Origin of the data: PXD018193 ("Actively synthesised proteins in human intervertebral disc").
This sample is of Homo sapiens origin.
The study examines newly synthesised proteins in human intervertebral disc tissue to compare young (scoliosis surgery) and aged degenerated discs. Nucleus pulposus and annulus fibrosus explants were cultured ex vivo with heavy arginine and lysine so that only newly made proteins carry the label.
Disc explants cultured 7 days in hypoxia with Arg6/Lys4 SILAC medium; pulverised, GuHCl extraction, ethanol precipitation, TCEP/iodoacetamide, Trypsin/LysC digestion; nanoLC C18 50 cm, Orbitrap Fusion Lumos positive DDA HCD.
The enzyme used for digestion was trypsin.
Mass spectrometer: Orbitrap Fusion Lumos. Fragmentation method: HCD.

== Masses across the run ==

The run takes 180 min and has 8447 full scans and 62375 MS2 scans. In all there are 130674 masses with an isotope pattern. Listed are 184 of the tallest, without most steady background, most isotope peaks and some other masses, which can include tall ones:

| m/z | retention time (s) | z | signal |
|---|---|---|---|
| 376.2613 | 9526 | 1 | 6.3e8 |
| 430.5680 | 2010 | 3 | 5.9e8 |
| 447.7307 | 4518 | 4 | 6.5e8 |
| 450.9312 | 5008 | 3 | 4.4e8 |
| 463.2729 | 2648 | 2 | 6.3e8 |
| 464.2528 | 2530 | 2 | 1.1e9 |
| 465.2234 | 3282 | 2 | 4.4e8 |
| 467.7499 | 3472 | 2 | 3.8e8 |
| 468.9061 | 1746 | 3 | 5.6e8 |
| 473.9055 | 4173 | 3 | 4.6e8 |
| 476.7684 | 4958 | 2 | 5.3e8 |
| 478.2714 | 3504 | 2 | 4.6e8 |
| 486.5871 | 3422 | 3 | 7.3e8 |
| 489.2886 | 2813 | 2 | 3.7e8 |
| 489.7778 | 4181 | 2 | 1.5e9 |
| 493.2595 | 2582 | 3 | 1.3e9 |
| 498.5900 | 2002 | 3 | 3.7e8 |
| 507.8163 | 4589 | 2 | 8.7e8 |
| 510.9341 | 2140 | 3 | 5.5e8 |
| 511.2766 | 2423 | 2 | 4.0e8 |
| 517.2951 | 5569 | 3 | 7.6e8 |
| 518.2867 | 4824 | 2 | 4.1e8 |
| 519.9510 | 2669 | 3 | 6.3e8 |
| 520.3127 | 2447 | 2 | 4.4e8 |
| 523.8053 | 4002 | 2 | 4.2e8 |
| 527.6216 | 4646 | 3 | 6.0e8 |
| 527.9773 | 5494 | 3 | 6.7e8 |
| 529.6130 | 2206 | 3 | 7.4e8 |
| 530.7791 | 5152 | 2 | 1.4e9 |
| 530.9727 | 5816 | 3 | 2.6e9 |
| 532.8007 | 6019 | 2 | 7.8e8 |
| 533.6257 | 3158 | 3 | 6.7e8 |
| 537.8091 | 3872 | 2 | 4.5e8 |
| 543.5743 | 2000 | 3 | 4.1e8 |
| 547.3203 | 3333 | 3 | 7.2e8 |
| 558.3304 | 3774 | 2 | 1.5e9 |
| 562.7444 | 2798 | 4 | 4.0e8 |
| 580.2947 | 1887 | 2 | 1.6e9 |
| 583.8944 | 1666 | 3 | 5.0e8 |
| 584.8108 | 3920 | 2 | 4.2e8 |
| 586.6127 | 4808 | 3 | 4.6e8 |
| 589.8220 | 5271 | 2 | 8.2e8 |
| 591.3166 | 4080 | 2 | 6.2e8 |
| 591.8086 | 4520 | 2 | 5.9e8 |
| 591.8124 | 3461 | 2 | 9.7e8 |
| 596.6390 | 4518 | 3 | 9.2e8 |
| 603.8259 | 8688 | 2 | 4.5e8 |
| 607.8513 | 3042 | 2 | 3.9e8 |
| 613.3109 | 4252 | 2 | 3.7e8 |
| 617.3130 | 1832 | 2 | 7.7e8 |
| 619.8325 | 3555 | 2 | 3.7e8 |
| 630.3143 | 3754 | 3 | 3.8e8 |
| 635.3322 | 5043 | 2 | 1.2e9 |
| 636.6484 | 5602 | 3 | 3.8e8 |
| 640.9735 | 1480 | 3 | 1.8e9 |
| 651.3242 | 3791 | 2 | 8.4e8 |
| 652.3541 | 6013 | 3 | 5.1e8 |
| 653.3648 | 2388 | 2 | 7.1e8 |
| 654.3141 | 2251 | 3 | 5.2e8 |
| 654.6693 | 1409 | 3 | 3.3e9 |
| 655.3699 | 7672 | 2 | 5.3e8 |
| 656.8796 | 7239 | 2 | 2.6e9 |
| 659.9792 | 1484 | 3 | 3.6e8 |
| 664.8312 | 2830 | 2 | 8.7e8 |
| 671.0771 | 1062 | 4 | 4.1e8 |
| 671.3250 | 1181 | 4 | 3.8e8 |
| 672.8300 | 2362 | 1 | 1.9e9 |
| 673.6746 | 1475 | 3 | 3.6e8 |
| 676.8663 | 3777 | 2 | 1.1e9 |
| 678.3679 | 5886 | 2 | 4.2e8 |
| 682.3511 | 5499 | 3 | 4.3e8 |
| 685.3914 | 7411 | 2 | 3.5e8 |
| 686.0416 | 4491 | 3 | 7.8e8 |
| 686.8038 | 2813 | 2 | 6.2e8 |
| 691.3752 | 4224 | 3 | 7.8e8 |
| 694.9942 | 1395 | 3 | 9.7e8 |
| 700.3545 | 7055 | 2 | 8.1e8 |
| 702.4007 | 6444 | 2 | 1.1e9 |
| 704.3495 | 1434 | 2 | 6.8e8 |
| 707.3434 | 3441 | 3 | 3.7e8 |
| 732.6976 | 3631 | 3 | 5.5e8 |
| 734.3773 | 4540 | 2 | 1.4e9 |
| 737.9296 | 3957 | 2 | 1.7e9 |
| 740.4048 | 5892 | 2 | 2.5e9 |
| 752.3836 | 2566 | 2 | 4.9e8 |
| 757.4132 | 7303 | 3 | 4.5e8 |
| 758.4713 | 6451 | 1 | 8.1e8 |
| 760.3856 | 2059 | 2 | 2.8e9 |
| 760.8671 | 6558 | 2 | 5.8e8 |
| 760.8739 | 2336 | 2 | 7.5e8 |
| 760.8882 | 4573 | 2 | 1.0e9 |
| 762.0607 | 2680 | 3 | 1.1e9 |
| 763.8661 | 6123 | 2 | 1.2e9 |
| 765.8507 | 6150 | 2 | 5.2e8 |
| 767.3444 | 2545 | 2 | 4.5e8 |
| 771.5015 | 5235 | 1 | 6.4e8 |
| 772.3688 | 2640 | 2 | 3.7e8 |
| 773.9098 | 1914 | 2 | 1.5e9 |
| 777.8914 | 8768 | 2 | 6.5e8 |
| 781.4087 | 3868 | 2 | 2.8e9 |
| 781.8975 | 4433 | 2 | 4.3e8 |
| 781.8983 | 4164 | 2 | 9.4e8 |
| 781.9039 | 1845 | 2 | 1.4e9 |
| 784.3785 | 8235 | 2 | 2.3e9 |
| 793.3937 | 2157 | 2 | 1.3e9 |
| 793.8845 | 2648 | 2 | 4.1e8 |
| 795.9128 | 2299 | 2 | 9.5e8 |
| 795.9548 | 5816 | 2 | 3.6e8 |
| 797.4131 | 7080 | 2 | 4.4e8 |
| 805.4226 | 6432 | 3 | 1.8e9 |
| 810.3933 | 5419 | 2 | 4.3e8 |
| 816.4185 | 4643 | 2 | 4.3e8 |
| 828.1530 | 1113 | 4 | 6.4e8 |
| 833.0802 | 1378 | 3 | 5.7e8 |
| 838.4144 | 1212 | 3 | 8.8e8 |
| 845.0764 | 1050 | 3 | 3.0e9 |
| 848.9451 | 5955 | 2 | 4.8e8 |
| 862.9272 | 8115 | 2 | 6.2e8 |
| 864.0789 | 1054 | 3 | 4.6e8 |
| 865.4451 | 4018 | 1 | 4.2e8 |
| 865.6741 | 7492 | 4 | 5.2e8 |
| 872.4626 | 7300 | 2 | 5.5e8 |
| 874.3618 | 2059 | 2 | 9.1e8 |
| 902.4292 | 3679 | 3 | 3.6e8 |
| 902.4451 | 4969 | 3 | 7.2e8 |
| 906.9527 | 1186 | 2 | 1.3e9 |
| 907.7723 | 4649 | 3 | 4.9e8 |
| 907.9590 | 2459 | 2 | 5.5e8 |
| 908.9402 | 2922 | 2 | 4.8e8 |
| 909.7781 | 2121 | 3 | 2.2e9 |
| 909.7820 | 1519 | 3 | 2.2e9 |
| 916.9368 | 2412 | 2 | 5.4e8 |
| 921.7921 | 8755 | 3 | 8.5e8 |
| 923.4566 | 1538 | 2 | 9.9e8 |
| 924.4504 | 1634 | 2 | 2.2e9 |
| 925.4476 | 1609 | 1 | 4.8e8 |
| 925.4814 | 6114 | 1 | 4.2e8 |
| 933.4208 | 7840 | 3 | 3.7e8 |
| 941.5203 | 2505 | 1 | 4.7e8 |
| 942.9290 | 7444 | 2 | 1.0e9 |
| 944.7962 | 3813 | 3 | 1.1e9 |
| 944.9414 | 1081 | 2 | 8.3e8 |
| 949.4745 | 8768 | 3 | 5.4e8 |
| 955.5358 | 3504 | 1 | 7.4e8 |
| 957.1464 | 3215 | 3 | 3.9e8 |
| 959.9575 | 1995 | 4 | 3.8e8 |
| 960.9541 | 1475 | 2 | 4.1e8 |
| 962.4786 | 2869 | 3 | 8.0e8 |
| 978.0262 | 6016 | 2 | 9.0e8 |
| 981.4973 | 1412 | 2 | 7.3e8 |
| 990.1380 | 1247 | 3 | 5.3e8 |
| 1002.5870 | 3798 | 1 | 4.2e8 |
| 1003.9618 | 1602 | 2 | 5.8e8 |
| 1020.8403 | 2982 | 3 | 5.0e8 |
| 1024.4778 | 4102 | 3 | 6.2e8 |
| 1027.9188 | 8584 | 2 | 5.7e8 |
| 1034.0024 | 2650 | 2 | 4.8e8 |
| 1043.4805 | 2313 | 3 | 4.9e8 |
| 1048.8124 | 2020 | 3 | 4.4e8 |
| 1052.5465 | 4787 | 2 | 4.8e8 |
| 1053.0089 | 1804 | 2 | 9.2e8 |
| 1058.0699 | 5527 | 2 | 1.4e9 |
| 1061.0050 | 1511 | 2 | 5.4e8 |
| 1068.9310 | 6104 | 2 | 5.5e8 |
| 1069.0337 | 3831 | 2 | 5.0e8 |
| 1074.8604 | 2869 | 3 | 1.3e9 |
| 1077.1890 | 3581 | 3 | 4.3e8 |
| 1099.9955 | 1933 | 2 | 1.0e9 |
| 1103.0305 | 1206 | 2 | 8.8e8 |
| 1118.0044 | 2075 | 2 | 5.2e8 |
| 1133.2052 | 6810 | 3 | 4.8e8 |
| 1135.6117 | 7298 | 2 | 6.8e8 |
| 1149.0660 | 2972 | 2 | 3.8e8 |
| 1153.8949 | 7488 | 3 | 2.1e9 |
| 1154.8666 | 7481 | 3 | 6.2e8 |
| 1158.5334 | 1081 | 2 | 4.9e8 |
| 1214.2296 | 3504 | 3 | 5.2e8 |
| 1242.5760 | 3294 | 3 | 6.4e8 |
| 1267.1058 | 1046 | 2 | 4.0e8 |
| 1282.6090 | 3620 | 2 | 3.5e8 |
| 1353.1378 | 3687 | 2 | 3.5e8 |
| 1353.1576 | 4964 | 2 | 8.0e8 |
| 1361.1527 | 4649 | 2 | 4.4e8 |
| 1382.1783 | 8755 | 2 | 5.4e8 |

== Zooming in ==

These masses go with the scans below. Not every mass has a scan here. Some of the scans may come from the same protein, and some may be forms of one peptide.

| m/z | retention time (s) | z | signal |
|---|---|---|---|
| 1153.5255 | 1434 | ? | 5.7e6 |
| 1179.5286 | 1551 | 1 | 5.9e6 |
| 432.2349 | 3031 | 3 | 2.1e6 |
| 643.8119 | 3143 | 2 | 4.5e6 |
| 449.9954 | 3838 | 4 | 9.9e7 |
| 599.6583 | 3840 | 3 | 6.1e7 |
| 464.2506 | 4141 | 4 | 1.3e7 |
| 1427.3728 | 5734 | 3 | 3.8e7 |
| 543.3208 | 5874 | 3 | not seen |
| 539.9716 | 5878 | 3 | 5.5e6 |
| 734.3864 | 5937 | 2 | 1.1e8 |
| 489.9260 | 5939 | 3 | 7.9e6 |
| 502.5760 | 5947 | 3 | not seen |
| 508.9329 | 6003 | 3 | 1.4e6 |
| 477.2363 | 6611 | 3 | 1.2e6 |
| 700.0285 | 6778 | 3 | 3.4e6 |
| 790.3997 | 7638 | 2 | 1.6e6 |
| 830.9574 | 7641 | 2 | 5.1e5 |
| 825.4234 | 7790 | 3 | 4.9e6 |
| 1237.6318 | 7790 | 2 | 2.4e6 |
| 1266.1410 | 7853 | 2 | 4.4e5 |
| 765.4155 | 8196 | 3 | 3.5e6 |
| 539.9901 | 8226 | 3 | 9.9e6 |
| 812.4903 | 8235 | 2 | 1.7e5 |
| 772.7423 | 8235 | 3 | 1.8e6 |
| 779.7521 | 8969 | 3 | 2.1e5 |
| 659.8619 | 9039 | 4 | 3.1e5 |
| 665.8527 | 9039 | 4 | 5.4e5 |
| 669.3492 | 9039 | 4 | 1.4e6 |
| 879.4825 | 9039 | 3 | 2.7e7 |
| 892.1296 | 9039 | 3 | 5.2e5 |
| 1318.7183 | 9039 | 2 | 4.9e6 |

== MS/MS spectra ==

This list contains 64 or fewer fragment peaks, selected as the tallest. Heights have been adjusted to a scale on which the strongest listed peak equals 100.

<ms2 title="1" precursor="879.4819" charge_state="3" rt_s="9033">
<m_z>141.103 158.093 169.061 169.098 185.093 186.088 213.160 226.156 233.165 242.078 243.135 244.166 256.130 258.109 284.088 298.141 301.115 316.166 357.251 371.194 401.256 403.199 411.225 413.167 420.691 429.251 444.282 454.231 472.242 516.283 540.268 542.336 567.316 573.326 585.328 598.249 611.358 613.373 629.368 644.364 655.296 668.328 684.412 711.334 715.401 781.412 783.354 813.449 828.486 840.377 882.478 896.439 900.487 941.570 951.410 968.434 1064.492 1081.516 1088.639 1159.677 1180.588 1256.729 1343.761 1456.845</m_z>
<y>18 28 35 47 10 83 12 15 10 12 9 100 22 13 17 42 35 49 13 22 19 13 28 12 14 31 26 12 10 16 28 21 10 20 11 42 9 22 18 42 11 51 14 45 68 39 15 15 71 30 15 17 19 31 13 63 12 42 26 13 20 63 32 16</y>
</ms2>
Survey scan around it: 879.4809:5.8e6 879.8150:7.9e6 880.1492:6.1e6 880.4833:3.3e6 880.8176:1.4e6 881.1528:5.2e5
Peak labels: 244.17 y2 | 357.25 y3 | 444.28 y4 | 573.33 y5 | 644.36 y6 | 715.40 y7 | 828.49 y8 | 941.57 y9 | 1088.64 y10 | 1159.68 y11 | 1256.73 y12 | 1343.76 y13 | 1456.85 y14 | 186.09 b2 | 301.12 b3 | 598.25 b6 | 711.33 b7 | 840.38 b8 | 968.43 b9 | 1081.52 b10 | 1180.59 b11 | 226.16 y2-H2O | 169.06 b2-NH3 | 284.09 b3-NH3 | 951.41 b9-NH3 | 1064.49 b10-NH3 | 158.09 a2 | 141.10 internal-PA-CO | 169.10 internal-PA | 185.09 internal-SP | 213.16 internal-IV | 243.14 internal-EL | 256.13 internal-SPA | 258.11 internal-EQ | 298.14 internal-PAE | 316.17 internal-PAF | 371.19 internal-LEQ | 403.20 internal-SPAF | 411.23 internal-PAEL | 413.17 internal-DPAE | 429.25 internal-PAFI | 540.27 internal-PAELE | 542.34 internal-PAFIL | 613.37 internal-PAFILA | 668.33 internal-PAELEQ
Best match: NADPAELEQIVLSPAFILAAESLPK
Match probability: 99%
Protein: Collagen alpha-3(VI) chain (COL6A3, P12111)

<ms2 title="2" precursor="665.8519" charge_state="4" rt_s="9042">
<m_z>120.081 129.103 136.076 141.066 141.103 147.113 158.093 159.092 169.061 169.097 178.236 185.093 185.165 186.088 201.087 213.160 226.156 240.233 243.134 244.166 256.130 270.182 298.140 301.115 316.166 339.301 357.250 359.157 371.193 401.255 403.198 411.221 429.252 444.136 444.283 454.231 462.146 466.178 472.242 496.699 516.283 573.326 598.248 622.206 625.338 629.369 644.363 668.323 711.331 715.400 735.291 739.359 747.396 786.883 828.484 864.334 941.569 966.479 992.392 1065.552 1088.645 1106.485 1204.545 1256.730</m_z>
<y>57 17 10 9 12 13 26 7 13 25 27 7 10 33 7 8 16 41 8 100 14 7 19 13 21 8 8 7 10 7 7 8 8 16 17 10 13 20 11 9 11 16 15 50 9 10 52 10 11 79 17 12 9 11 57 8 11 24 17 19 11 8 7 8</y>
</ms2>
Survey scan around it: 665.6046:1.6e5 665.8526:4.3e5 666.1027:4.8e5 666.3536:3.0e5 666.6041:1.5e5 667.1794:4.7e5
Against scan 1, the neutral mass is about 23.95 Da heavier. The peaks in common include that scan's y4, y5, y6, y7, y8, y9, y10 and y12. Moved by the same mass: that scan's b6 to 622.21, b7 to 735.29, b8 to 864.33, b9 to 992.39, b11 to 1204.55.
Peak labels: 147.11 y1 | 244.17 y2 | 357.25 y3 | 444.28 y4 | 573.33 y5 | 644.36 y6 | 715.40 y7 | 828.48 y8 | 941.57 y9 | 1088.65 y10 | 1256.73 y12 | 186.09 b2 | 301.12 b3 | 622.21 b6 | 735.29 b7 | 864.33 b8 | 992.39 b9 | 1204.55 b11 | 129.10 y1-H2O | 226.16 y2-H2O | 169.06 b2-NH3 | 158.09 a2 | 141.10 internal-PA-CO | 169.10 internal-PA | 185.09 internal-SP | 185.17 internal-IV-CO | 201.09 internal-AE | 213.16 internal-IV | 243.13 internal-LE | 256.13 internal-SPA | 316.17 internal-PAF | 359.16 internal-AAES | 371.19 internal-LEQ | 403.20 internal-SPAF | 429.25 internal-PAFI | 120.08 imm F
Best match: NADPAELEQIVLSPAFILAAESLPK with an aluminium ion in place of three protons (+23.958 Da); the site is not settled
Match probability: 90%
Protein: Collagen alpha-3(VI) chain (COL6A3, P12111)

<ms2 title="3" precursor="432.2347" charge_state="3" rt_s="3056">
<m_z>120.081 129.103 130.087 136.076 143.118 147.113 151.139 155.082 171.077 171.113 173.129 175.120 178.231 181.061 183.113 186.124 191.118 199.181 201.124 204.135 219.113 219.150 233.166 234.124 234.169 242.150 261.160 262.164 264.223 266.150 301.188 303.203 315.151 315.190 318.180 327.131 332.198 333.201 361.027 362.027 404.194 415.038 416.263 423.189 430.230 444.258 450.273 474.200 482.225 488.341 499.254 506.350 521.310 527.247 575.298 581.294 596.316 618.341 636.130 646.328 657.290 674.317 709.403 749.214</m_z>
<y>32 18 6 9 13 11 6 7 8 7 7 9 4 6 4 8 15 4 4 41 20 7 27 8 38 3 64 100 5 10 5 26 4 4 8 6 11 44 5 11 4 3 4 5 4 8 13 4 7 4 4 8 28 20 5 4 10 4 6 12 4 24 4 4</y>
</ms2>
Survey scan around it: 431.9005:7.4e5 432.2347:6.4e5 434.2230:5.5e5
Peak labels: 147.11 y1 | 261.16 y2 | 318.18 y3 | 444.26 b4 | 575.30 b5 | 646.33 b6 | 129.10 y1-H2O | 130.09 y1-NH3 | 416.26 a4 | 618.34 a6 | 120.08 imm F
Best match: RSSIMAFAIGNK
Match probability: 85%
Also possible: anything else, 15%
Protein: Collagen alpha-3(VI) chain (COL6A3, P12111)

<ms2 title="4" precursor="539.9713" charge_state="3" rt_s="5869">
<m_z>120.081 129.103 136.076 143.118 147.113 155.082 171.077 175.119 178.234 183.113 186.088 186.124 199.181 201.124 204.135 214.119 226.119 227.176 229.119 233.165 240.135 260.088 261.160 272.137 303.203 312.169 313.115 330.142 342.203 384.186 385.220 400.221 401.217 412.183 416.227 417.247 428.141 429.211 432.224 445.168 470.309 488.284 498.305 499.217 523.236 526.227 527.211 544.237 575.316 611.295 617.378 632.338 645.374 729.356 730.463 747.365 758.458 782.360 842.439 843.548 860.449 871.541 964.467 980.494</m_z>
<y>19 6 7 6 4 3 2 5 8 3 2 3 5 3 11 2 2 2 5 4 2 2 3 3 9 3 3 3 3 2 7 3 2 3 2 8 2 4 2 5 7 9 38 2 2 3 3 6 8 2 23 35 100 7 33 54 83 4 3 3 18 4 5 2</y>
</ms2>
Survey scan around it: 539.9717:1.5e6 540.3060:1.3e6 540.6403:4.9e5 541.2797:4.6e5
Peak labels: 147.11 y1 | 204.14 y2 | 303.20 y3 | 417.25 y4 | 488.28 y5 | 575.32 y6 | 632.34 y7 | 747.37 y8 | 860.45 y9 | 272.14 b2 | 385.22 b3 | 498.31 b4 | 645.37 b5 | 758.46 b6 | 871.54 b7 | 129.10 y1-H2O | 186.12 y2-H2O | 400.22 y4-NH3 | 729.36 y8-H2O | 842.44 y9-H2O | 470.31 a4 | 617.38 a5 | 730.46 a6 | 843.55 a7 | 186.09 internal-AN | 199.18 internal-II-CO | 201.12 internal-DI-CO | 214.12 internal-NV | 227.18 internal-II | 229.12 internal-DI | 233.17 internal-IF-CO | 260.09 internal-DGS | 261.16 internal-IF | 330.14 internal-GSAN | 342.20 internal-DII | 120.08 imm F
Best match: RDIIFLLDGSANVGK
Match probability: 99%
Protein: Collagen alpha-3(VI) chain (COL6A3, P12111)

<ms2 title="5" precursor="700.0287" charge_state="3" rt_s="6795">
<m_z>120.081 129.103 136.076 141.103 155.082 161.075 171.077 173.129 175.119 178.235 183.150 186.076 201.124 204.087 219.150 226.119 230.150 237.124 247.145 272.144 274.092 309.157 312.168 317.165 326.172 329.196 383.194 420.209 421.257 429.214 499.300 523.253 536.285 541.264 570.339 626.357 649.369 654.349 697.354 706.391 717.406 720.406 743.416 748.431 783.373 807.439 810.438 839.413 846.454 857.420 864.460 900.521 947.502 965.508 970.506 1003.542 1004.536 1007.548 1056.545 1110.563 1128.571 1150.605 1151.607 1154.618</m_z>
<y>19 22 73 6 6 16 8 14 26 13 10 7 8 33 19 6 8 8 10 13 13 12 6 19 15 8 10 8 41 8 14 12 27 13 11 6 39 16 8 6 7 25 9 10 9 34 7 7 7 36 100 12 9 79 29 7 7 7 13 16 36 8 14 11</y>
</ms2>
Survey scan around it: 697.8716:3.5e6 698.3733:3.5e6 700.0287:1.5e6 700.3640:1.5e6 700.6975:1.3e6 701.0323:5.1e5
Peak labels: 175.12 y1 | 421.26 y3 | 536.29 y4 | 649.37 y5 | 720.41 y6 | 807.44 y7 | 864.46 y8 | 965.51 y9 | 1128.57 y10 | 317.17 b2 | 857.42 b8 | 429.21 b8(2+) | 970.51 b9 | 839.41 b16(2+) | 846.45 y8-H2O | 947.50 y9-H2O | 1110.56 y10-H2O | 420.21 b8-H2O(2+) | 161.08 a1 | 219.15 internal-FV-CO | 247.15 internal-FV | 326.17 internal-PLD | 383.19 internal-PLDG | 541.26 internal-PLDGSA | 120.08 imm F | 136.08 imm Y
Best match: (+57.02)-MKPLDGSALYTGSALDFVR
Match probability: 65%
Also possible: M(+57.02)KPLDGSALYTGSALDFVR, 5%; anything else, 30%
The site of the modification is ambiguous.
Protein: Collagen alpha-3(VI) chain (COL6A3, P12111), if the peptide is right

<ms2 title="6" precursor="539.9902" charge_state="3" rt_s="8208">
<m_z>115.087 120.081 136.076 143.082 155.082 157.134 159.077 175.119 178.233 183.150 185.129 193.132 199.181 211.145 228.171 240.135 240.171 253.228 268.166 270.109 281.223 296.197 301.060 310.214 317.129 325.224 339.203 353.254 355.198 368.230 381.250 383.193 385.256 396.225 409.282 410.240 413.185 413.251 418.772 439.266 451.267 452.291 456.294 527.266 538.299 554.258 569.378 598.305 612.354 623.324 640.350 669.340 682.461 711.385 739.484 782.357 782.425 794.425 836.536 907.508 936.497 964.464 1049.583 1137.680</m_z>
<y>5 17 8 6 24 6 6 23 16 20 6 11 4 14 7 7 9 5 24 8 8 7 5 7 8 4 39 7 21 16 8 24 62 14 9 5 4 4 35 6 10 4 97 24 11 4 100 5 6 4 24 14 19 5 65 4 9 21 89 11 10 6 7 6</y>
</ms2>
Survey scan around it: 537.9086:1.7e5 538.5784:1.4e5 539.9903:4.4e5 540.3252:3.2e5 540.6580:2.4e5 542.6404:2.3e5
Peak labels: 175.12 y1 | 385.26 y3 | 193.13 y3(2+) | 456.29 y4 | 569.38 y5 | 682.46 y6 | 739.48 y7 | 836.54 y8 | 418.77 y8(2+) | 1137.68 y11 | 143.08 b2 | 240.14 b3 | 538.30 b6 | 669.34 b7 | 782.43 b8 | 936.50 b10 | 1049.58 b11 | 368.23 y3-NH3 | 439.27 y4-NH3 | 115.09 a2 | 155.08 internal-PG | 157.13 internal-LA-CO | 183.15 internal-PL-CO | 185.13 internal-LA | 211.15 internal-PL | 268.17 internal-LPG | 317.13 internal-QGM | 339.20 internal-PLQ | 381.25 internal-LPGL | 396.23 internal-PLQG | 410.24 internal-APLQ | 527.27 internal-PLQGM | 640.35 internal-PLQGML
Best match: AAPLQGMLPGLLAPLR
Match probability: 99%
Protein: Collagen alpha-3(VI) chain (COL6A3, P12111)

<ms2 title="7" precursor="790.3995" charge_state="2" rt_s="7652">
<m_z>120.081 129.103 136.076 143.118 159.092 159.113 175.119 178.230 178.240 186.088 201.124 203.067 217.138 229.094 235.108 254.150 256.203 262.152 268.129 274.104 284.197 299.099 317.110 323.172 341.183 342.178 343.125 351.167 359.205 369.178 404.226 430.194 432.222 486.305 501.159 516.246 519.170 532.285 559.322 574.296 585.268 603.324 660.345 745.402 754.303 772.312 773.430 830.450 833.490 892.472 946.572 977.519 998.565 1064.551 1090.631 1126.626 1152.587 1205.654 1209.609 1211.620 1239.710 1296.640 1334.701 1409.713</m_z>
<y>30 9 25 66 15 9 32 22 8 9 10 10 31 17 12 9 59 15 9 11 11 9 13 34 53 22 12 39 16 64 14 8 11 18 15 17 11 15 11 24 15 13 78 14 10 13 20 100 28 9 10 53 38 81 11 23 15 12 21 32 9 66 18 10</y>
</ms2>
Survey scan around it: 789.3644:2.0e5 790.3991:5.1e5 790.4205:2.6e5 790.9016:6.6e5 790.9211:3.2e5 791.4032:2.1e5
Peak labels: 175.12 y1 | 262.15 y2 | 404.23 y4 | 532.29 y5 | 603.32 y6 | 660.35 y7 | 773.43 y8 | 830.45 y9 | 977.52 y10 | 1064.55 y11 | 1211.62 y12 | 369.18 b4 | 516.25 b5 | 351.17 b4-H2O | 585.27 b6-H2O | 341.18 a4 | 235.11 internal-FS | 342.18 internal-AQAA | 120.08 imm F
Best match: (-17.03)-QASVFSFGLGAQAASR
Match probability: 99%
Protein: Collagen alpha-3(VI) chain (COL6A3, P12111)

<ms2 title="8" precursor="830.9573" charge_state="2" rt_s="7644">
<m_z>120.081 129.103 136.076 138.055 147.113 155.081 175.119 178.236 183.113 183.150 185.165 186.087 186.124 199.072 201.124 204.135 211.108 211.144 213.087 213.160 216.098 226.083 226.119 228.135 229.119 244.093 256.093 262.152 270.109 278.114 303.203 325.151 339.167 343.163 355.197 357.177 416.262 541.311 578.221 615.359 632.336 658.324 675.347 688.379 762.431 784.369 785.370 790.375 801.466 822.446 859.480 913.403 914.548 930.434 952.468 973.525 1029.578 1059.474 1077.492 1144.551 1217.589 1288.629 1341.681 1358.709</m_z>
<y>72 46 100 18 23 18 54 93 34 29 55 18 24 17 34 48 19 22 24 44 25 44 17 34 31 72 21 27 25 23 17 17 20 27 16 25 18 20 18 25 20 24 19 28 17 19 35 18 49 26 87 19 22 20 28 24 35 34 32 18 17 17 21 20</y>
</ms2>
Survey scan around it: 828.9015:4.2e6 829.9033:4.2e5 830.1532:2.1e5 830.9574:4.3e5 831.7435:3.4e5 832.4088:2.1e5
Peak labels: 147.11 y1 | 204.14 y2 | 303.20 y3 | 632.34 y7 | 973.53 y10 | 541.31 b4 | 688.38 b5 | 801.47 b6 | 914.55 b7 | 1029.58 b8 | 1358.71 b12 | 129.10 y1-H2O | 186.12 y2-H2O | 1341.68 b12-NH3 | 822.45 precursor-NH3(2+) | 216.10 internal-GSA | 120.08 imm F
Best match: (+43.01)-RDIIFLLDGSANVGK
Match probability: 30%
Also possible: anything else, 70%
Protein: Collagen alpha-3(VI) chain (COL6A3, P12111), if the peptide is right

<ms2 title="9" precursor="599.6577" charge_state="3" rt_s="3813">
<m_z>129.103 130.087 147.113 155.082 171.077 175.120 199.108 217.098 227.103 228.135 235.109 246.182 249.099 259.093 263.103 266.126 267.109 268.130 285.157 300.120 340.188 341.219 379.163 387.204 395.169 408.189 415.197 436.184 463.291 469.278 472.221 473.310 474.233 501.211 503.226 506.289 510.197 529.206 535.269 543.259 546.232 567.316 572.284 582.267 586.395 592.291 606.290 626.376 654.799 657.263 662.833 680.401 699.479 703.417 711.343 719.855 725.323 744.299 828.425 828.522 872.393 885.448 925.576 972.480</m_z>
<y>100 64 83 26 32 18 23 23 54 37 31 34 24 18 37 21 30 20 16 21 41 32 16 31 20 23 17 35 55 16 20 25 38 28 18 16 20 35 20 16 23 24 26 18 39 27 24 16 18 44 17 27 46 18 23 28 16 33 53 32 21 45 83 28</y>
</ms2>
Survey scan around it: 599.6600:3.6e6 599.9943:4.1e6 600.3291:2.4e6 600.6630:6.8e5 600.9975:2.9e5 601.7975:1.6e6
Peak labels: 147.11 y1 | 246.18 y2 | 473.31 y4 | 586.40 y5 | 699.48 y6 | 828.52 y7 | 925.58 y8 | 463.29 y8(2+) | 703.42 y12(2+) | 469.28 y12(3+) | 263.10 b2 | 529.21 b4 | 657.26 b5 | 744.30 b6 | 872.39 b7 | 606.29 b10(2+) | 662.83 b11(2+) | 719.86 b12(2+) | 129.10 y1-H2O | 130.09 y1-NH3 | 626.38 y11-NH3(2+) | 711.34 b12-NH3(2+) | 235.11 a2 | 501.21 a4 | 199.11 internal-PE-CO | 227.10 internal-PE | 228.14 internal-LN | 249.10 internal-EH-H2O | 266.13 internal-HQ | 267.11 internal-EH | 340.19 internal-PEI | 341.22 internal-ILN | 395.17 internal-EHQ | 510.20 internal-DEHQ | 567.32 internal-PEILN | 680.40 internal-PEILNL
Best match: FDEHQSKPEILNLVK
Match probability: 99%
Protein: Collagen alpha-3(VI) chain (COL6A3, P12111)

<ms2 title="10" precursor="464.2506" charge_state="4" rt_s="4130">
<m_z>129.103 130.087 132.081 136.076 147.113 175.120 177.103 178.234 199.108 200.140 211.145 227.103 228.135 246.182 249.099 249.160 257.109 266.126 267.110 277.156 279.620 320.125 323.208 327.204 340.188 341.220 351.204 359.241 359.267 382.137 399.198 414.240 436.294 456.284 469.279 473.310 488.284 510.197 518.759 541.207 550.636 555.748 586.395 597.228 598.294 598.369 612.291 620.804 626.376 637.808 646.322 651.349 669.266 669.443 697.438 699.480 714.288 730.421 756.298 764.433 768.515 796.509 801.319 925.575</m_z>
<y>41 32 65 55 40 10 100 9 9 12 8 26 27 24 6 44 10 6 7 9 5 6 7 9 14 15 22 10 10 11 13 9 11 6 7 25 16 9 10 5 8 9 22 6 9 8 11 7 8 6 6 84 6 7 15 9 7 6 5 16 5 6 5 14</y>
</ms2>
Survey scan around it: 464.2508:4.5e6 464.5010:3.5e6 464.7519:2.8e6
Compared with scan 9, this peptide measures about 57.02 Da heavier. The peaks in common include scan 9's y1, y2, y4, y5, y6, y8 and y12(3+). Moved by the same mass: scan 9's b2 to 320.13, b5 to 714.29, b6 to 801.32.
Peak labels: 147.11 y1 | 246.18 y2 | 359.27 y3 | 473.31 y4 | 586.40 y5 | 699.48 y6 | 925.58 y8 | 469.28 y12(3+) | 550.64 y14(3+) | 320.13 b2 | 714.29 b5 | 801.32 b6 | 129.10 y1-H2O | 130.09 y1-NH3 | 456.28 y4-NH3 | 626.38 y11-NH3(2+) | 177.10 a1 | 327.20 internal-NLV | 340.19 internal-PEI | 341.22 internal-ILN | 382.14 internal-DEH | 510.20 internal-DEHQ
Best match: (+57.02)-FDEHQSKPEILNLVK
Match probability: 85%
Also possible: anything else, 15%
Protein: Collagen alpha-3(VI) chain (COL6A3, P12111)

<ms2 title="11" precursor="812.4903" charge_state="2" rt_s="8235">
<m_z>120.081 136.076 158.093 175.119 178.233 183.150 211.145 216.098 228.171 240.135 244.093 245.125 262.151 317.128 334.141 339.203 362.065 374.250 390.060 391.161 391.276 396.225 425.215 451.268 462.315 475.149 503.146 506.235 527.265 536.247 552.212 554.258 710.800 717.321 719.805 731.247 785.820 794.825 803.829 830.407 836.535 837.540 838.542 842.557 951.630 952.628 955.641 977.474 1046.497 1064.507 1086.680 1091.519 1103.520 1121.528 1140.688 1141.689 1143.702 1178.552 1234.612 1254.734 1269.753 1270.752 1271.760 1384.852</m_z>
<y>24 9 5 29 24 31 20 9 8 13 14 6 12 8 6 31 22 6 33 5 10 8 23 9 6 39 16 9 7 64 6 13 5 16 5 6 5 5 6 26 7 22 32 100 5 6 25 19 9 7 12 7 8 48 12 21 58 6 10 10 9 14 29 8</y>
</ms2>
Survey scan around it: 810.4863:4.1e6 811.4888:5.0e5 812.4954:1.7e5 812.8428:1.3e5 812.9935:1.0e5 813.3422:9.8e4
Relative to scan 6, this peptide measures about 6.02 Da heavier. Recurring here: that scan's b3. Shifted by that mass: scan 6's y3 to 391.28, y4 to 462.32, y8 to 842.56, y11 to 1143.70.
Peak labels: 391.28 y3 | 462.32 y4 | 842.56 y8 | 955.64 y9 | 1086.68 y10 | 1143.70 y11 | 1271.76 y12 | 1384.85 y13 | 240.14 b3 | 374.25 y3-NH3 | 1254.73 y12-NH3 | 317.13 internal-QGM | 339.20 internal-PLQ | 396.23 internal-PLQG | 527.27 internal-PLQGM
Best match: AAPLQGMLPGLLAPLR(+6.02)
Match probability: 99%
Protein: Collagen alpha-3(VI) chain (COL6A3, P12111)

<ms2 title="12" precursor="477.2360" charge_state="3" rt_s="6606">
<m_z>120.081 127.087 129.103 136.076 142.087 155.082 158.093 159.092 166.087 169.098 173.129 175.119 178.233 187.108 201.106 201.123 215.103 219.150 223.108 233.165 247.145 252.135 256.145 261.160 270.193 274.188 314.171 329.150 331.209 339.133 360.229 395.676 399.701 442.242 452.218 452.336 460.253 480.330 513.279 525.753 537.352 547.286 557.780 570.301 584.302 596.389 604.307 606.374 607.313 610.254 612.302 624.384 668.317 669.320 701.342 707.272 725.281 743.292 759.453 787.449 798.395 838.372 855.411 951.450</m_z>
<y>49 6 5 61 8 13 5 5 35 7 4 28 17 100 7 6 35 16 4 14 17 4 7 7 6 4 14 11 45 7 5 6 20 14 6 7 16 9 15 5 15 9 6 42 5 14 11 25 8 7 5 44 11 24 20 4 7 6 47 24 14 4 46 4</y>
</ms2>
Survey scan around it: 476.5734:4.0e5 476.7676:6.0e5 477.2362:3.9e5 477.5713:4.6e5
Peak labels: 175.12 y1 | 274.19 y2 | 331.21 y3 | 460.25 y4 | 547.29 y5 | 604.31 y6 | 743.29 y7 | 215.10 b2 | 314.17 b3 | 158.09 y1-NH3 | 442.24 y4-H2O | 725.28 y7-H2O | 838.37 y8-H2O | 951.45 y9-H2O | 187.11 a2 | 360.23 internal-VFL | 120.08 imm F
Best match: DVVFLLDGSEGVR plus an aluminium ion in place of three protons (+23.958 Da), site not determined
Match probability: 90%
Protein: Collagen alpha-3(VI) chain (COL6A3, P12111)

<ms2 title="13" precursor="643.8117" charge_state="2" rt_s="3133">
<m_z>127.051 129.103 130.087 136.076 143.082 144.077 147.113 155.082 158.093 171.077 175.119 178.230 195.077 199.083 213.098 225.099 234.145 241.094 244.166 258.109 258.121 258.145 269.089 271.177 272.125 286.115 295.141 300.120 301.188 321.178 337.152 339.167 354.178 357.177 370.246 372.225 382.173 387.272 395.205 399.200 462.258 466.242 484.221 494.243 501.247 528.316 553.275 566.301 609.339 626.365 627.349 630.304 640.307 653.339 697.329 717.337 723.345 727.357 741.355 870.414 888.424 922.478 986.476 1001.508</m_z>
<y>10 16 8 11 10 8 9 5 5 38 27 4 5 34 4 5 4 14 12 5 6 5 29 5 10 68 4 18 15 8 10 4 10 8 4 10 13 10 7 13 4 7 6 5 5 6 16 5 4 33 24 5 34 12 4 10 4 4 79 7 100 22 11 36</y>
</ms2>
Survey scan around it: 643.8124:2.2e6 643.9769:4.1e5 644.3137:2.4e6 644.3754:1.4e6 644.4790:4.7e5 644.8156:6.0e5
Peak labels: 175.12 y1 | 395.21 y3 | 466.24 y4 | 553.28 y5 | 640.31 y6 | 741.36 y7 | 888.42 y8 | 1001.51 y9 | 286.12 b2 | 399.20 b3 | 158.09 y1-NH3 | 723.35 y7-H2O | 870.41 y8-H2O | 269.09 b2-NH3 | 382.17 b3-NH3 | 144.08 a1 | 258.12 a2 | 136.08 imm Y
Best match: (+57.02)-NNLFTSSAGYR
Match probability: 65%
Also possible: anything else, 35%
Protein: Collagen alpha-3(VI) chain (COL6A3, P12111), if the peptide is right

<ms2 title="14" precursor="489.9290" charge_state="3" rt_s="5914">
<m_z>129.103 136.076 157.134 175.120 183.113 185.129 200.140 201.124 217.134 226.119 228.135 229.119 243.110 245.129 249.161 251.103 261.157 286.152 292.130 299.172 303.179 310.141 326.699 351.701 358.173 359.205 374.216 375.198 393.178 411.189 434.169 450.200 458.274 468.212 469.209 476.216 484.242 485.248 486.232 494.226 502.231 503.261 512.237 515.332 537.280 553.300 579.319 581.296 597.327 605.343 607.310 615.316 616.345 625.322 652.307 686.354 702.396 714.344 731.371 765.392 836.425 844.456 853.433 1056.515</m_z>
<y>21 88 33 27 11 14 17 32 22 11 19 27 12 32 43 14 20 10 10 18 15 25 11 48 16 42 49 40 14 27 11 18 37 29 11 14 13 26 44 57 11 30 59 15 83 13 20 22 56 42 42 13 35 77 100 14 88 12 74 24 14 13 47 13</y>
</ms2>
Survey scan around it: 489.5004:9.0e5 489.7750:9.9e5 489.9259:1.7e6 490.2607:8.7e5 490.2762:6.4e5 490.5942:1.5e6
Peak labels: 175.12 y1 | 303.18 y2 | 374.22 y3 | 537.28 y4 | 652.31 y5 | 765.39 y6 | 836.43 y7 | 1056.52 y9 | 185.13 b2 | 299.17 b3 | 286.15 y2-NH3 | 615.32 b6-NH3 | 686.35 b7-NH3 | 157.13 a2 | 292.13 internal-GYA | 136.08 imm Y
Best match: ALNLGYALDYAQR
Match probability: 90%
Protein: Collagen alpha-3(VI) chain (COL6A3, P12111)

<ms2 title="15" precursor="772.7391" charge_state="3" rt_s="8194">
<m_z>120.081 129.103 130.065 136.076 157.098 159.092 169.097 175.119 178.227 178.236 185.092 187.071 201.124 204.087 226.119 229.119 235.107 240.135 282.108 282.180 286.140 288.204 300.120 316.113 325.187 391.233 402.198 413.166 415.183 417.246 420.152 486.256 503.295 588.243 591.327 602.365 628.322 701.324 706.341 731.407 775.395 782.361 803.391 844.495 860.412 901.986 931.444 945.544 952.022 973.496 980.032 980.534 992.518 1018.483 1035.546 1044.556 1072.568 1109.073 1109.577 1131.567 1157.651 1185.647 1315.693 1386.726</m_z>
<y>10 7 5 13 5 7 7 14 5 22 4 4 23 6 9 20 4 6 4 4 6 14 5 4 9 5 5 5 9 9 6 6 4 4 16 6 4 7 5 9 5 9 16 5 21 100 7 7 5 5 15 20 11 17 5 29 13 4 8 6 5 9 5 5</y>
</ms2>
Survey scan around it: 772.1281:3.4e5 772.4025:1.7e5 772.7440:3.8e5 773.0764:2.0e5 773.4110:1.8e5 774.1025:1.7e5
Peak labels: no ion series assigned
Best match: unidentified

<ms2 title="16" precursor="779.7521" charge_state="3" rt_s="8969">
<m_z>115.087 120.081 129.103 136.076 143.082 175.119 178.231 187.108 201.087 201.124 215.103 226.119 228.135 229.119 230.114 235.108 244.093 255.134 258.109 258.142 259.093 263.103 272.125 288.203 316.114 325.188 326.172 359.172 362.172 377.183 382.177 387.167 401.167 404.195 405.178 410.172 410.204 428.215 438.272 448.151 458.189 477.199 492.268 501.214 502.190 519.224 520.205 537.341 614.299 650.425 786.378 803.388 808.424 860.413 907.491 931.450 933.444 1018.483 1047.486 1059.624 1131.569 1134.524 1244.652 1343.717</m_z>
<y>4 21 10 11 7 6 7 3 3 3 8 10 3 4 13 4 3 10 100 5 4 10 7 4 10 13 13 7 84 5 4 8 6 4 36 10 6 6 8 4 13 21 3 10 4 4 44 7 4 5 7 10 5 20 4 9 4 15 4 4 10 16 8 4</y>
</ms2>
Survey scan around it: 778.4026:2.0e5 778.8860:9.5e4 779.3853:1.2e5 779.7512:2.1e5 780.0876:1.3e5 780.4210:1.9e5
Peak labels: 175.12 y1 | 288.20 y2 | 803.39 y7 | 860.41 y8 | 931.45 y9 | 1018.48 y10 | 1131.57 y11 | 1244.65 y12 | 1343.72 y13 | 143.08 b1 | 272.13 b2 | 401.17 b3 | 458.19 b4 | 115.09 a1
Best match: (+43.01)-VEEGVPQVLVLISAGPSSDEIR
Match probability: 90%
Protein: Collagen alpha-3(VI) chain (COL6A3, P12111)

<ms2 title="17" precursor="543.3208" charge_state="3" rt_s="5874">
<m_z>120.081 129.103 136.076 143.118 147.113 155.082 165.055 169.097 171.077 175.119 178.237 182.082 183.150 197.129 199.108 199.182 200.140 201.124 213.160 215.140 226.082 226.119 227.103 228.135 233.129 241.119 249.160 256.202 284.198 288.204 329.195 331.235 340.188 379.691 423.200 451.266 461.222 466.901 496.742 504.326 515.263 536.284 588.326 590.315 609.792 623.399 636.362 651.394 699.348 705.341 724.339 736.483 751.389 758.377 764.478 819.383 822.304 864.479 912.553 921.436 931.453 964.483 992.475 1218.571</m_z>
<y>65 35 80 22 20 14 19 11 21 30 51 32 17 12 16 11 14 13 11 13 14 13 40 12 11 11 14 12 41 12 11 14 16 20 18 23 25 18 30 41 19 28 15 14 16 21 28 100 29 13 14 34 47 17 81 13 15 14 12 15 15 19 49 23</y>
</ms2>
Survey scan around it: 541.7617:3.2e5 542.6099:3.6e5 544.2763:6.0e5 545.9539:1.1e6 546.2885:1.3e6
Peak labels: 636.36 y7 | 751.39 y8 | 864.48 y9 | 504.33 b4 | 651.39 b5 | 764.48 b6 | 623.40 a5 | 736.48 a6 | 120.08 imm F
Best match: R(+6.02)DIIFLLDGSANVGK(+4.03)
Match probability: 65%
Also possible: anything else, 35%
Protein: Collagen alpha-3(VI) chain (COL6A3, P12111), if the peptide is right

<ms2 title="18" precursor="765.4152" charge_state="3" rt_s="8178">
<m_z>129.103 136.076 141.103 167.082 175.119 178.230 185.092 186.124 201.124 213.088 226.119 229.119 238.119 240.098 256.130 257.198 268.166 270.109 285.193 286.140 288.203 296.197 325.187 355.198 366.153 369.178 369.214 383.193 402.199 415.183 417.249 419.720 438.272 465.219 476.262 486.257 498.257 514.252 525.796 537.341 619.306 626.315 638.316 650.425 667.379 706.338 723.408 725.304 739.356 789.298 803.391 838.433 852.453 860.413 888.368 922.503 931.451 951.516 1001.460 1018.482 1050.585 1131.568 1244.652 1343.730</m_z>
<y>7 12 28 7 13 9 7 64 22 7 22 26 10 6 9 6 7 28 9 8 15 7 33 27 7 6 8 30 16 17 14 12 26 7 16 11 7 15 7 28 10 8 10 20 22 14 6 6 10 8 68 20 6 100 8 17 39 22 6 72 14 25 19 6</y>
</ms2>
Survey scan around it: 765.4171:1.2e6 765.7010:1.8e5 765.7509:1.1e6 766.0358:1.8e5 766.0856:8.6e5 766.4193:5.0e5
Against scan 16, the neutral mass is about 43.01 Da lighter. Recurring here: that scan's y2, y7, y8, y9, y10, y11, y12 and y13. Shifted by that mass: scan 16's b2 to 229.12, b4 to 415.18.
Peak labels: 175.12 y1 | 288.20 y2 | 417.25 y3 | 619.31 y5 | 706.34 y6 | 803.39 y7 | 402.20 y7(2+) | 860.41 y8 | 931.45 y9 | 1018.48 y10 | 1131.57 y11 | 1244.65 y12 | 1343.73 y13 | 229.12 b2 | 415.18 b4 | 514.25 b5 | 838.43 b8 | 951.52 b9 | 1050.59 b10 | 1001.46 y10-NH3 | 201.12 a2 | 486.26 a5 | 167.08 internal-PS-H2O | 185.09 internal-PS | 226.12 internal-PQ | 286.14 internal-EGV | 325.19 internal-VPQ | 383.19 internal-EGVP | 438.27 internal-PQVL | 537.34 internal-PQVLV | 650.43 internal-PQVLVL
Best match: VEEGVPQVLVLISAGPSSDEIR
Match probability: 99%
Protein: Collagen alpha-3(VI) chain (COL6A3, P12111)

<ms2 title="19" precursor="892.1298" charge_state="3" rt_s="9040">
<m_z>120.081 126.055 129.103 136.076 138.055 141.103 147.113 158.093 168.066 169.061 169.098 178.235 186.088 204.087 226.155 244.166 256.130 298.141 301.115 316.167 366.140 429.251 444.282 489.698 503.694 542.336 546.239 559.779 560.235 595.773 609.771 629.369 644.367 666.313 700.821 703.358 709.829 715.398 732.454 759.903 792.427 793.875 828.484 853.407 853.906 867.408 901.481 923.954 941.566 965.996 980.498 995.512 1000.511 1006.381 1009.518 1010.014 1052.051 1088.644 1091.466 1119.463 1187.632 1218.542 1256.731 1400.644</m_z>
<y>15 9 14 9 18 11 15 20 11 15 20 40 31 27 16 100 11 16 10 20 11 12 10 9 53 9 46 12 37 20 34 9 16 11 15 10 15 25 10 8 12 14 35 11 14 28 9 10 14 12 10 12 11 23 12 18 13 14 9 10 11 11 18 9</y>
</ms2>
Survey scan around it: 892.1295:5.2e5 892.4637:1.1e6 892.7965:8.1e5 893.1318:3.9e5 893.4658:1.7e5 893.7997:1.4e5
Against scan 1, this peptide measures about 37.94 Da heavier. Shared peaks include scan 1's y2, y4, y6, y7, y8, y9, y10 and y12. Shifted by that mass: that scan's b9 to 1006.38, b10 to 1119.46, b11 to 1218.54.
Peak labels: 147.11 y1 | 244.17 y2 | 444.28 y4 | 644.37 y6 | 715.40 y7 | 828.48 y8 | 941.57 y9 | 1088.64 y10 | 1256.73 y12 | 1187.63 y22(2+) | 186.09 b2 | 301.12 b3 | 1006.38 b9 | 1119.46 b10 | 1218.54 b11 | 129.10 y1-H2O | 226.16 y2-H2O | 169.06 b2-NH3 | 1400.64 b13-H2O | 158.09 a2 | 1091.47 a10 | 256.13 internal-SPA | 316.17 internal-PAF | 429.25 internal-PAFI | 542.34 internal-PAFIL | 120.08 imm F
Best match: NADPAELEQIVLSPAFILAAESLPK, carrying a calcium ion in place of two protons (+37.947 Da) at an undetermined site
Match probability: 90%
Protein: Collagen alpha-3(VI) chain (COL6A3, P12111)

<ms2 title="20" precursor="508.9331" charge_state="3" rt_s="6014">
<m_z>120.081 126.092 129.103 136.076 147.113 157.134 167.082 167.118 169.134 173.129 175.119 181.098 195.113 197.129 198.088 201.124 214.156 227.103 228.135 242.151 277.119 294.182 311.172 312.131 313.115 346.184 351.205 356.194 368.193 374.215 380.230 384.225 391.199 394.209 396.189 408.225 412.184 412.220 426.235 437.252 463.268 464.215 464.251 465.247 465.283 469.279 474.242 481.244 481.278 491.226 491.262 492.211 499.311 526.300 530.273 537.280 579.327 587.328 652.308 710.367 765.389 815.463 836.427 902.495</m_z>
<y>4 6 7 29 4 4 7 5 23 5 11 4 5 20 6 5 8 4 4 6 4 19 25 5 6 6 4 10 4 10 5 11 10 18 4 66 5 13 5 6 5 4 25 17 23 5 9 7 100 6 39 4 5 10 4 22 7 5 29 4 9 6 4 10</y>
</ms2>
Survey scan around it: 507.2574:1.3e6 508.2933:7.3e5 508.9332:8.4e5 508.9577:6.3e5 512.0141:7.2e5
Compared with scan 14, this peptide measures about 57.01 Da heavier. The peaks in common include that scan's y1, y3, y4, y5, y6 and y7. Moved by the same mass: scan 14's b3 to 356.19.
Peak labels: 175.12 y1 | 374.22 y3 | 537.28 y4 | 652.31 y5 | 765.39 y6 | 836.43 y7 | 242.15 b2 | 356.19 b3 | 469.28 b4 | 526.30 b5 | 214.16 a2 | 136.08 imm Y
Best match: (+57.02)-ALNLGYALDYAQR
Match probability: 70%
Also possible: anything else, 30%
Protein: Collagen alpha-3(VI) chain (COL6A3, P12111), if the peptide is right

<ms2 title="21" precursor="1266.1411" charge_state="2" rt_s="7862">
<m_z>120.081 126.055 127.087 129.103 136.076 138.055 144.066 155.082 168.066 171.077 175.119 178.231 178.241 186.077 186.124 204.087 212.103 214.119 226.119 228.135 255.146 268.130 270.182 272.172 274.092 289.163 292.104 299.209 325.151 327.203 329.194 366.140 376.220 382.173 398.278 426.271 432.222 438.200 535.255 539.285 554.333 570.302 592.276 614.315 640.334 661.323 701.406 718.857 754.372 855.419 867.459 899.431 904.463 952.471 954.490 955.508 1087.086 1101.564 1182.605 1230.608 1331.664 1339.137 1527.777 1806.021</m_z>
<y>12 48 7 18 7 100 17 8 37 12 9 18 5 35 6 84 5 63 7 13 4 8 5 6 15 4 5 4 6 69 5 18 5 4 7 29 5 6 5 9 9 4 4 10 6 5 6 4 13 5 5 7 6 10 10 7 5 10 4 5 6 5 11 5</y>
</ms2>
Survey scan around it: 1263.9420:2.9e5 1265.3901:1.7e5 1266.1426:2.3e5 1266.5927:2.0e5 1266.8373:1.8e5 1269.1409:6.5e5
Peak labels: 376.22 y3 | 539.29 y4 | 640.33 y5 | 754.37 y6 | 867.46 y7 | 954.49 y8 | 1230.61 y10 | 1331.66 y11 | 1527.78 y13 | 214.12 b2 | 327.20 b3 | 426.27 b4 | 554.33 b5 | 701.41 b6 | 1101.56 b10 | 1182.61 b11-H2O | 129.10 a1 | 186.12 a2 | 299.21 a3 | 398.28 a4 | 270.18 internal-GLV | 661.32 internal-PVTEFS | 120.08 imm F | 136.08 imm Y
Best match: (+57.02)-VGLVQFSDTPVTEFSLNTYQTK
Match probability: 75%
Also possible: anything else, 25%
Protein: Collagen alpha-3(VI) chain (COL6A3, P12111), if the peptide is right

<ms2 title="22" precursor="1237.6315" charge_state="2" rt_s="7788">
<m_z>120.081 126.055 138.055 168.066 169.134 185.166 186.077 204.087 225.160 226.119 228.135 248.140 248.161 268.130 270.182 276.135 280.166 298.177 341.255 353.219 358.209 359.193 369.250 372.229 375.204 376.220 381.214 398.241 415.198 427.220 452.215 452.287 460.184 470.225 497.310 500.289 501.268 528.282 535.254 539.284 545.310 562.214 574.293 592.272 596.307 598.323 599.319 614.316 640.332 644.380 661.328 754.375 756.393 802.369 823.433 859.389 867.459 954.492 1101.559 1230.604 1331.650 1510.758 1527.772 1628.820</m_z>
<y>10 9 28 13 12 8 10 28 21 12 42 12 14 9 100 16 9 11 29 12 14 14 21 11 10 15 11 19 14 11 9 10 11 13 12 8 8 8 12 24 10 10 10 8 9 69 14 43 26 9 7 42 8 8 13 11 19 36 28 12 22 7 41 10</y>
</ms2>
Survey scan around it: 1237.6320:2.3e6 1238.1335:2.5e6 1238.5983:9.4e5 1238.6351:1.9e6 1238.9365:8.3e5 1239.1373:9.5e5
Peak labels: 248.16 y2 | 376.22 y3 | 539.28 y4 | 640.33 y5 | 754.38 y6 | 867.46 y7 | 954.49 y8 | 1101.56 y9 | 1230.60 y10 | 1331.65 y11 | 1527.77 y13 | 1628.82 y14 | 270.18 b3 | 369.25 b4 | 497.31 b5 | 644.38 b6 | 358.21 y3-H2O | 359.19 y3-NH3 | 1510.76 y13-NH3 | 341.26 a4 | 228.14 internal-VQ | 248.14 internal-QF-CO | 276.14 internal-QF | 280.17 internal-TPV-H2O | 298.18 internal-TPV | 375.20 internal-VQF | 398.24 internal-GLVQ | 427.22 internal-PVTE | 574.29 internal-PVTEF | 120.08 imm F
Best match: VGLVQFSDTPVTEFSLNTYQTK
Match probability: 99%
Protein: Collagen alpha-3(VI) chain (COL6A3, P12111)

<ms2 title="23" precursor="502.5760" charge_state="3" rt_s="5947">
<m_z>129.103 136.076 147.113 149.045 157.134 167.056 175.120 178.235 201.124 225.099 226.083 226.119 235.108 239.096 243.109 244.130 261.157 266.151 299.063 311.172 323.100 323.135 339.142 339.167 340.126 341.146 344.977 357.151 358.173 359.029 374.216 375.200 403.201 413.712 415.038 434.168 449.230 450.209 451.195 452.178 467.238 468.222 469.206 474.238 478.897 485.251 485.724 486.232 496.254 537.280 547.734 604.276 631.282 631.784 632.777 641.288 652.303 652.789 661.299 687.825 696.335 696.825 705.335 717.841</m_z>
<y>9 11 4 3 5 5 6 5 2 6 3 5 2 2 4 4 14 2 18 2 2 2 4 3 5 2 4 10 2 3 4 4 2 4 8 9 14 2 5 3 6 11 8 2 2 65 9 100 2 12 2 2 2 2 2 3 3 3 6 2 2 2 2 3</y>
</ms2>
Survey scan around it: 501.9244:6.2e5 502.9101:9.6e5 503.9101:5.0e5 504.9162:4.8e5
Peak labels: 175.12 y1 | 374.22 y3 | 537.28 y4 | 547.73 y9(2+) | 604.28 y10(2+) | 661.30 y11(2+) | 717.84 y12(2+) | 478.90 y12(3+) | 652.79 y11-NH3(2+) | 157.13 a2 | 136.08 imm Y
Best match: ALNLGYALDYAQR plus a calcium ion in place of two protons (+37.947 Da), site not determined
Match probability: 40%
Also possible: anything else, 60%
Protein: Collagen alpha-3(VI) chain (COL6A3, P12111), if the peptide is right

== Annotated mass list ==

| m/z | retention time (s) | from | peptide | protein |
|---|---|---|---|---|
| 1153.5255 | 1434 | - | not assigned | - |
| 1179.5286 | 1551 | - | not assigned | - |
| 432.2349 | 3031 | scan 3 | RSSIMAFAIGNK | COL6A3 |
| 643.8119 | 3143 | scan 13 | (+57.02)-NNLFTSSAGYR (uncertain) | COL6A3, if the peptide is right |
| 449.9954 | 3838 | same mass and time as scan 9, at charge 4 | FDEHQSKPEILNLVK | COL6A3 |
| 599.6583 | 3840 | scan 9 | FDEHQSKPEILNLVK | COL6A3 |
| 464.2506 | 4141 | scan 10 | (+57.02)-FDEHQSKPEILNLVK | COL6A3 |
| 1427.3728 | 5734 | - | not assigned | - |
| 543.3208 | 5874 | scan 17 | R(+6.02)DIIFLLDGSANVGK(+4.03) (uncertain) | COL6A3, if the peptide is right |
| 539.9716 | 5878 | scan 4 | RDIIFLLDGSANVGK | COL6A3 |
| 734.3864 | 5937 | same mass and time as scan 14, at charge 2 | ALNLGYALDYAQR | COL6A3 |
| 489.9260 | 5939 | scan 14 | ALNLGYALDYAQR | COL6A3 |
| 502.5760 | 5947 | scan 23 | ALNLGYALDYAQR + a calcium ion in place of two protons (+37.947 Da) (site open) (only a guess) | COL6A3, if the peptide is right |
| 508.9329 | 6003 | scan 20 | (+57.02)-ALNLGYALDYAQR (uncertain) | COL6A3, if the peptide is right |
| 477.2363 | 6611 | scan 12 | DVVFLLDGSEGVR + an aluminium ion in place of three protons (+23.958 Da) (site open) | COL6A3 |
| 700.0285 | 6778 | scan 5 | (+57.02)-MKPLDGSALYTGSALDFVR (uncertain) | COL6A3, if the peptide is right |
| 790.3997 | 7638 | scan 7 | (-17.03)-QASVFSFGLGAQAASR | COL6A3 |
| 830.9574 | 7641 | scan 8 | (+43.01)-RDIIFLLDGSANVGK (only a guess) | COL6A3, if the peptide is right |
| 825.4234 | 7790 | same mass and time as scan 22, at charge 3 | VGLVQFSDTPVTEFSLNTYQTK | COL6A3 |
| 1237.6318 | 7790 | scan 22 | VGLVQFSDTPVTEFSLNTYQTK | COL6A3 |
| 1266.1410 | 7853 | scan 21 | (+57.02)-VGLVQFSDTPVTEFSLNTYQTK (uncertain) | COL6A3, if the peptide is right |
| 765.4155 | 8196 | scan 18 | VEEGVPQVLVLISAGPSSDEIR | COL6A3 |
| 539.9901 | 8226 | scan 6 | AAPLQGMLPGLLAPLR | COL6A3 |
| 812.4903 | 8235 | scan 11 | AAPLQGMLPGLLAPLR(+6.02) | COL6A3 |
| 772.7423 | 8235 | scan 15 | not assigned | - |
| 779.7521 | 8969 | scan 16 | (+43.01)-VEEGVPQVLVLISAGPSSDEIR | COL6A3 |
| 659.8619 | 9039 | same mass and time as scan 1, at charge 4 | NADPAELEQIVLSPAFILAAESLPK | COL6A3 |
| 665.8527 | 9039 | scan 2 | NADPAELEQIVLSPAFILAAESLPK with an aluminium ion in place of three protons (+23.958 Da) (unlocalised) | COL6A3 |
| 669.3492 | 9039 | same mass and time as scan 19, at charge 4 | NADPAELEQIVLSPAFILAAESLPK, carrying a calcium ion in place of two protons (+37.947 Da) at an undetermined site | COL6A3 |
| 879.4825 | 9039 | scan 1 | NADPAELEQIVLSPAFILAAESLPK | COL6A3 |
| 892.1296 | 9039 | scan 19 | NADPAELEQIVLSPAFILAAESLPK and a calcium ion in place of two protons (+37.947 Da), position not fixed by the fragments | COL6A3 |
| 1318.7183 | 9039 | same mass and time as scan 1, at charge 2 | NADPAELEQIVLSPAFILAAESLPK | COL6A3 |

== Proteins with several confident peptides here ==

- Scans 1, 2, 3, 4, 6, 7, 9, 10, 11, 12, 14, 16, 18, 19 and 22: 10 peptides of Collagen alpha-3(VI) chain (COL6A3, P12111). These scans cover residues 342-363, 371-386, 574-585, 610-625, 638-652, 678-699, 890-904, 913-925, 977-1001 and 1029-1041 of its 3177 residues. Scans 5, 8, 13, 17, 20, 21 and 23 may belong here too.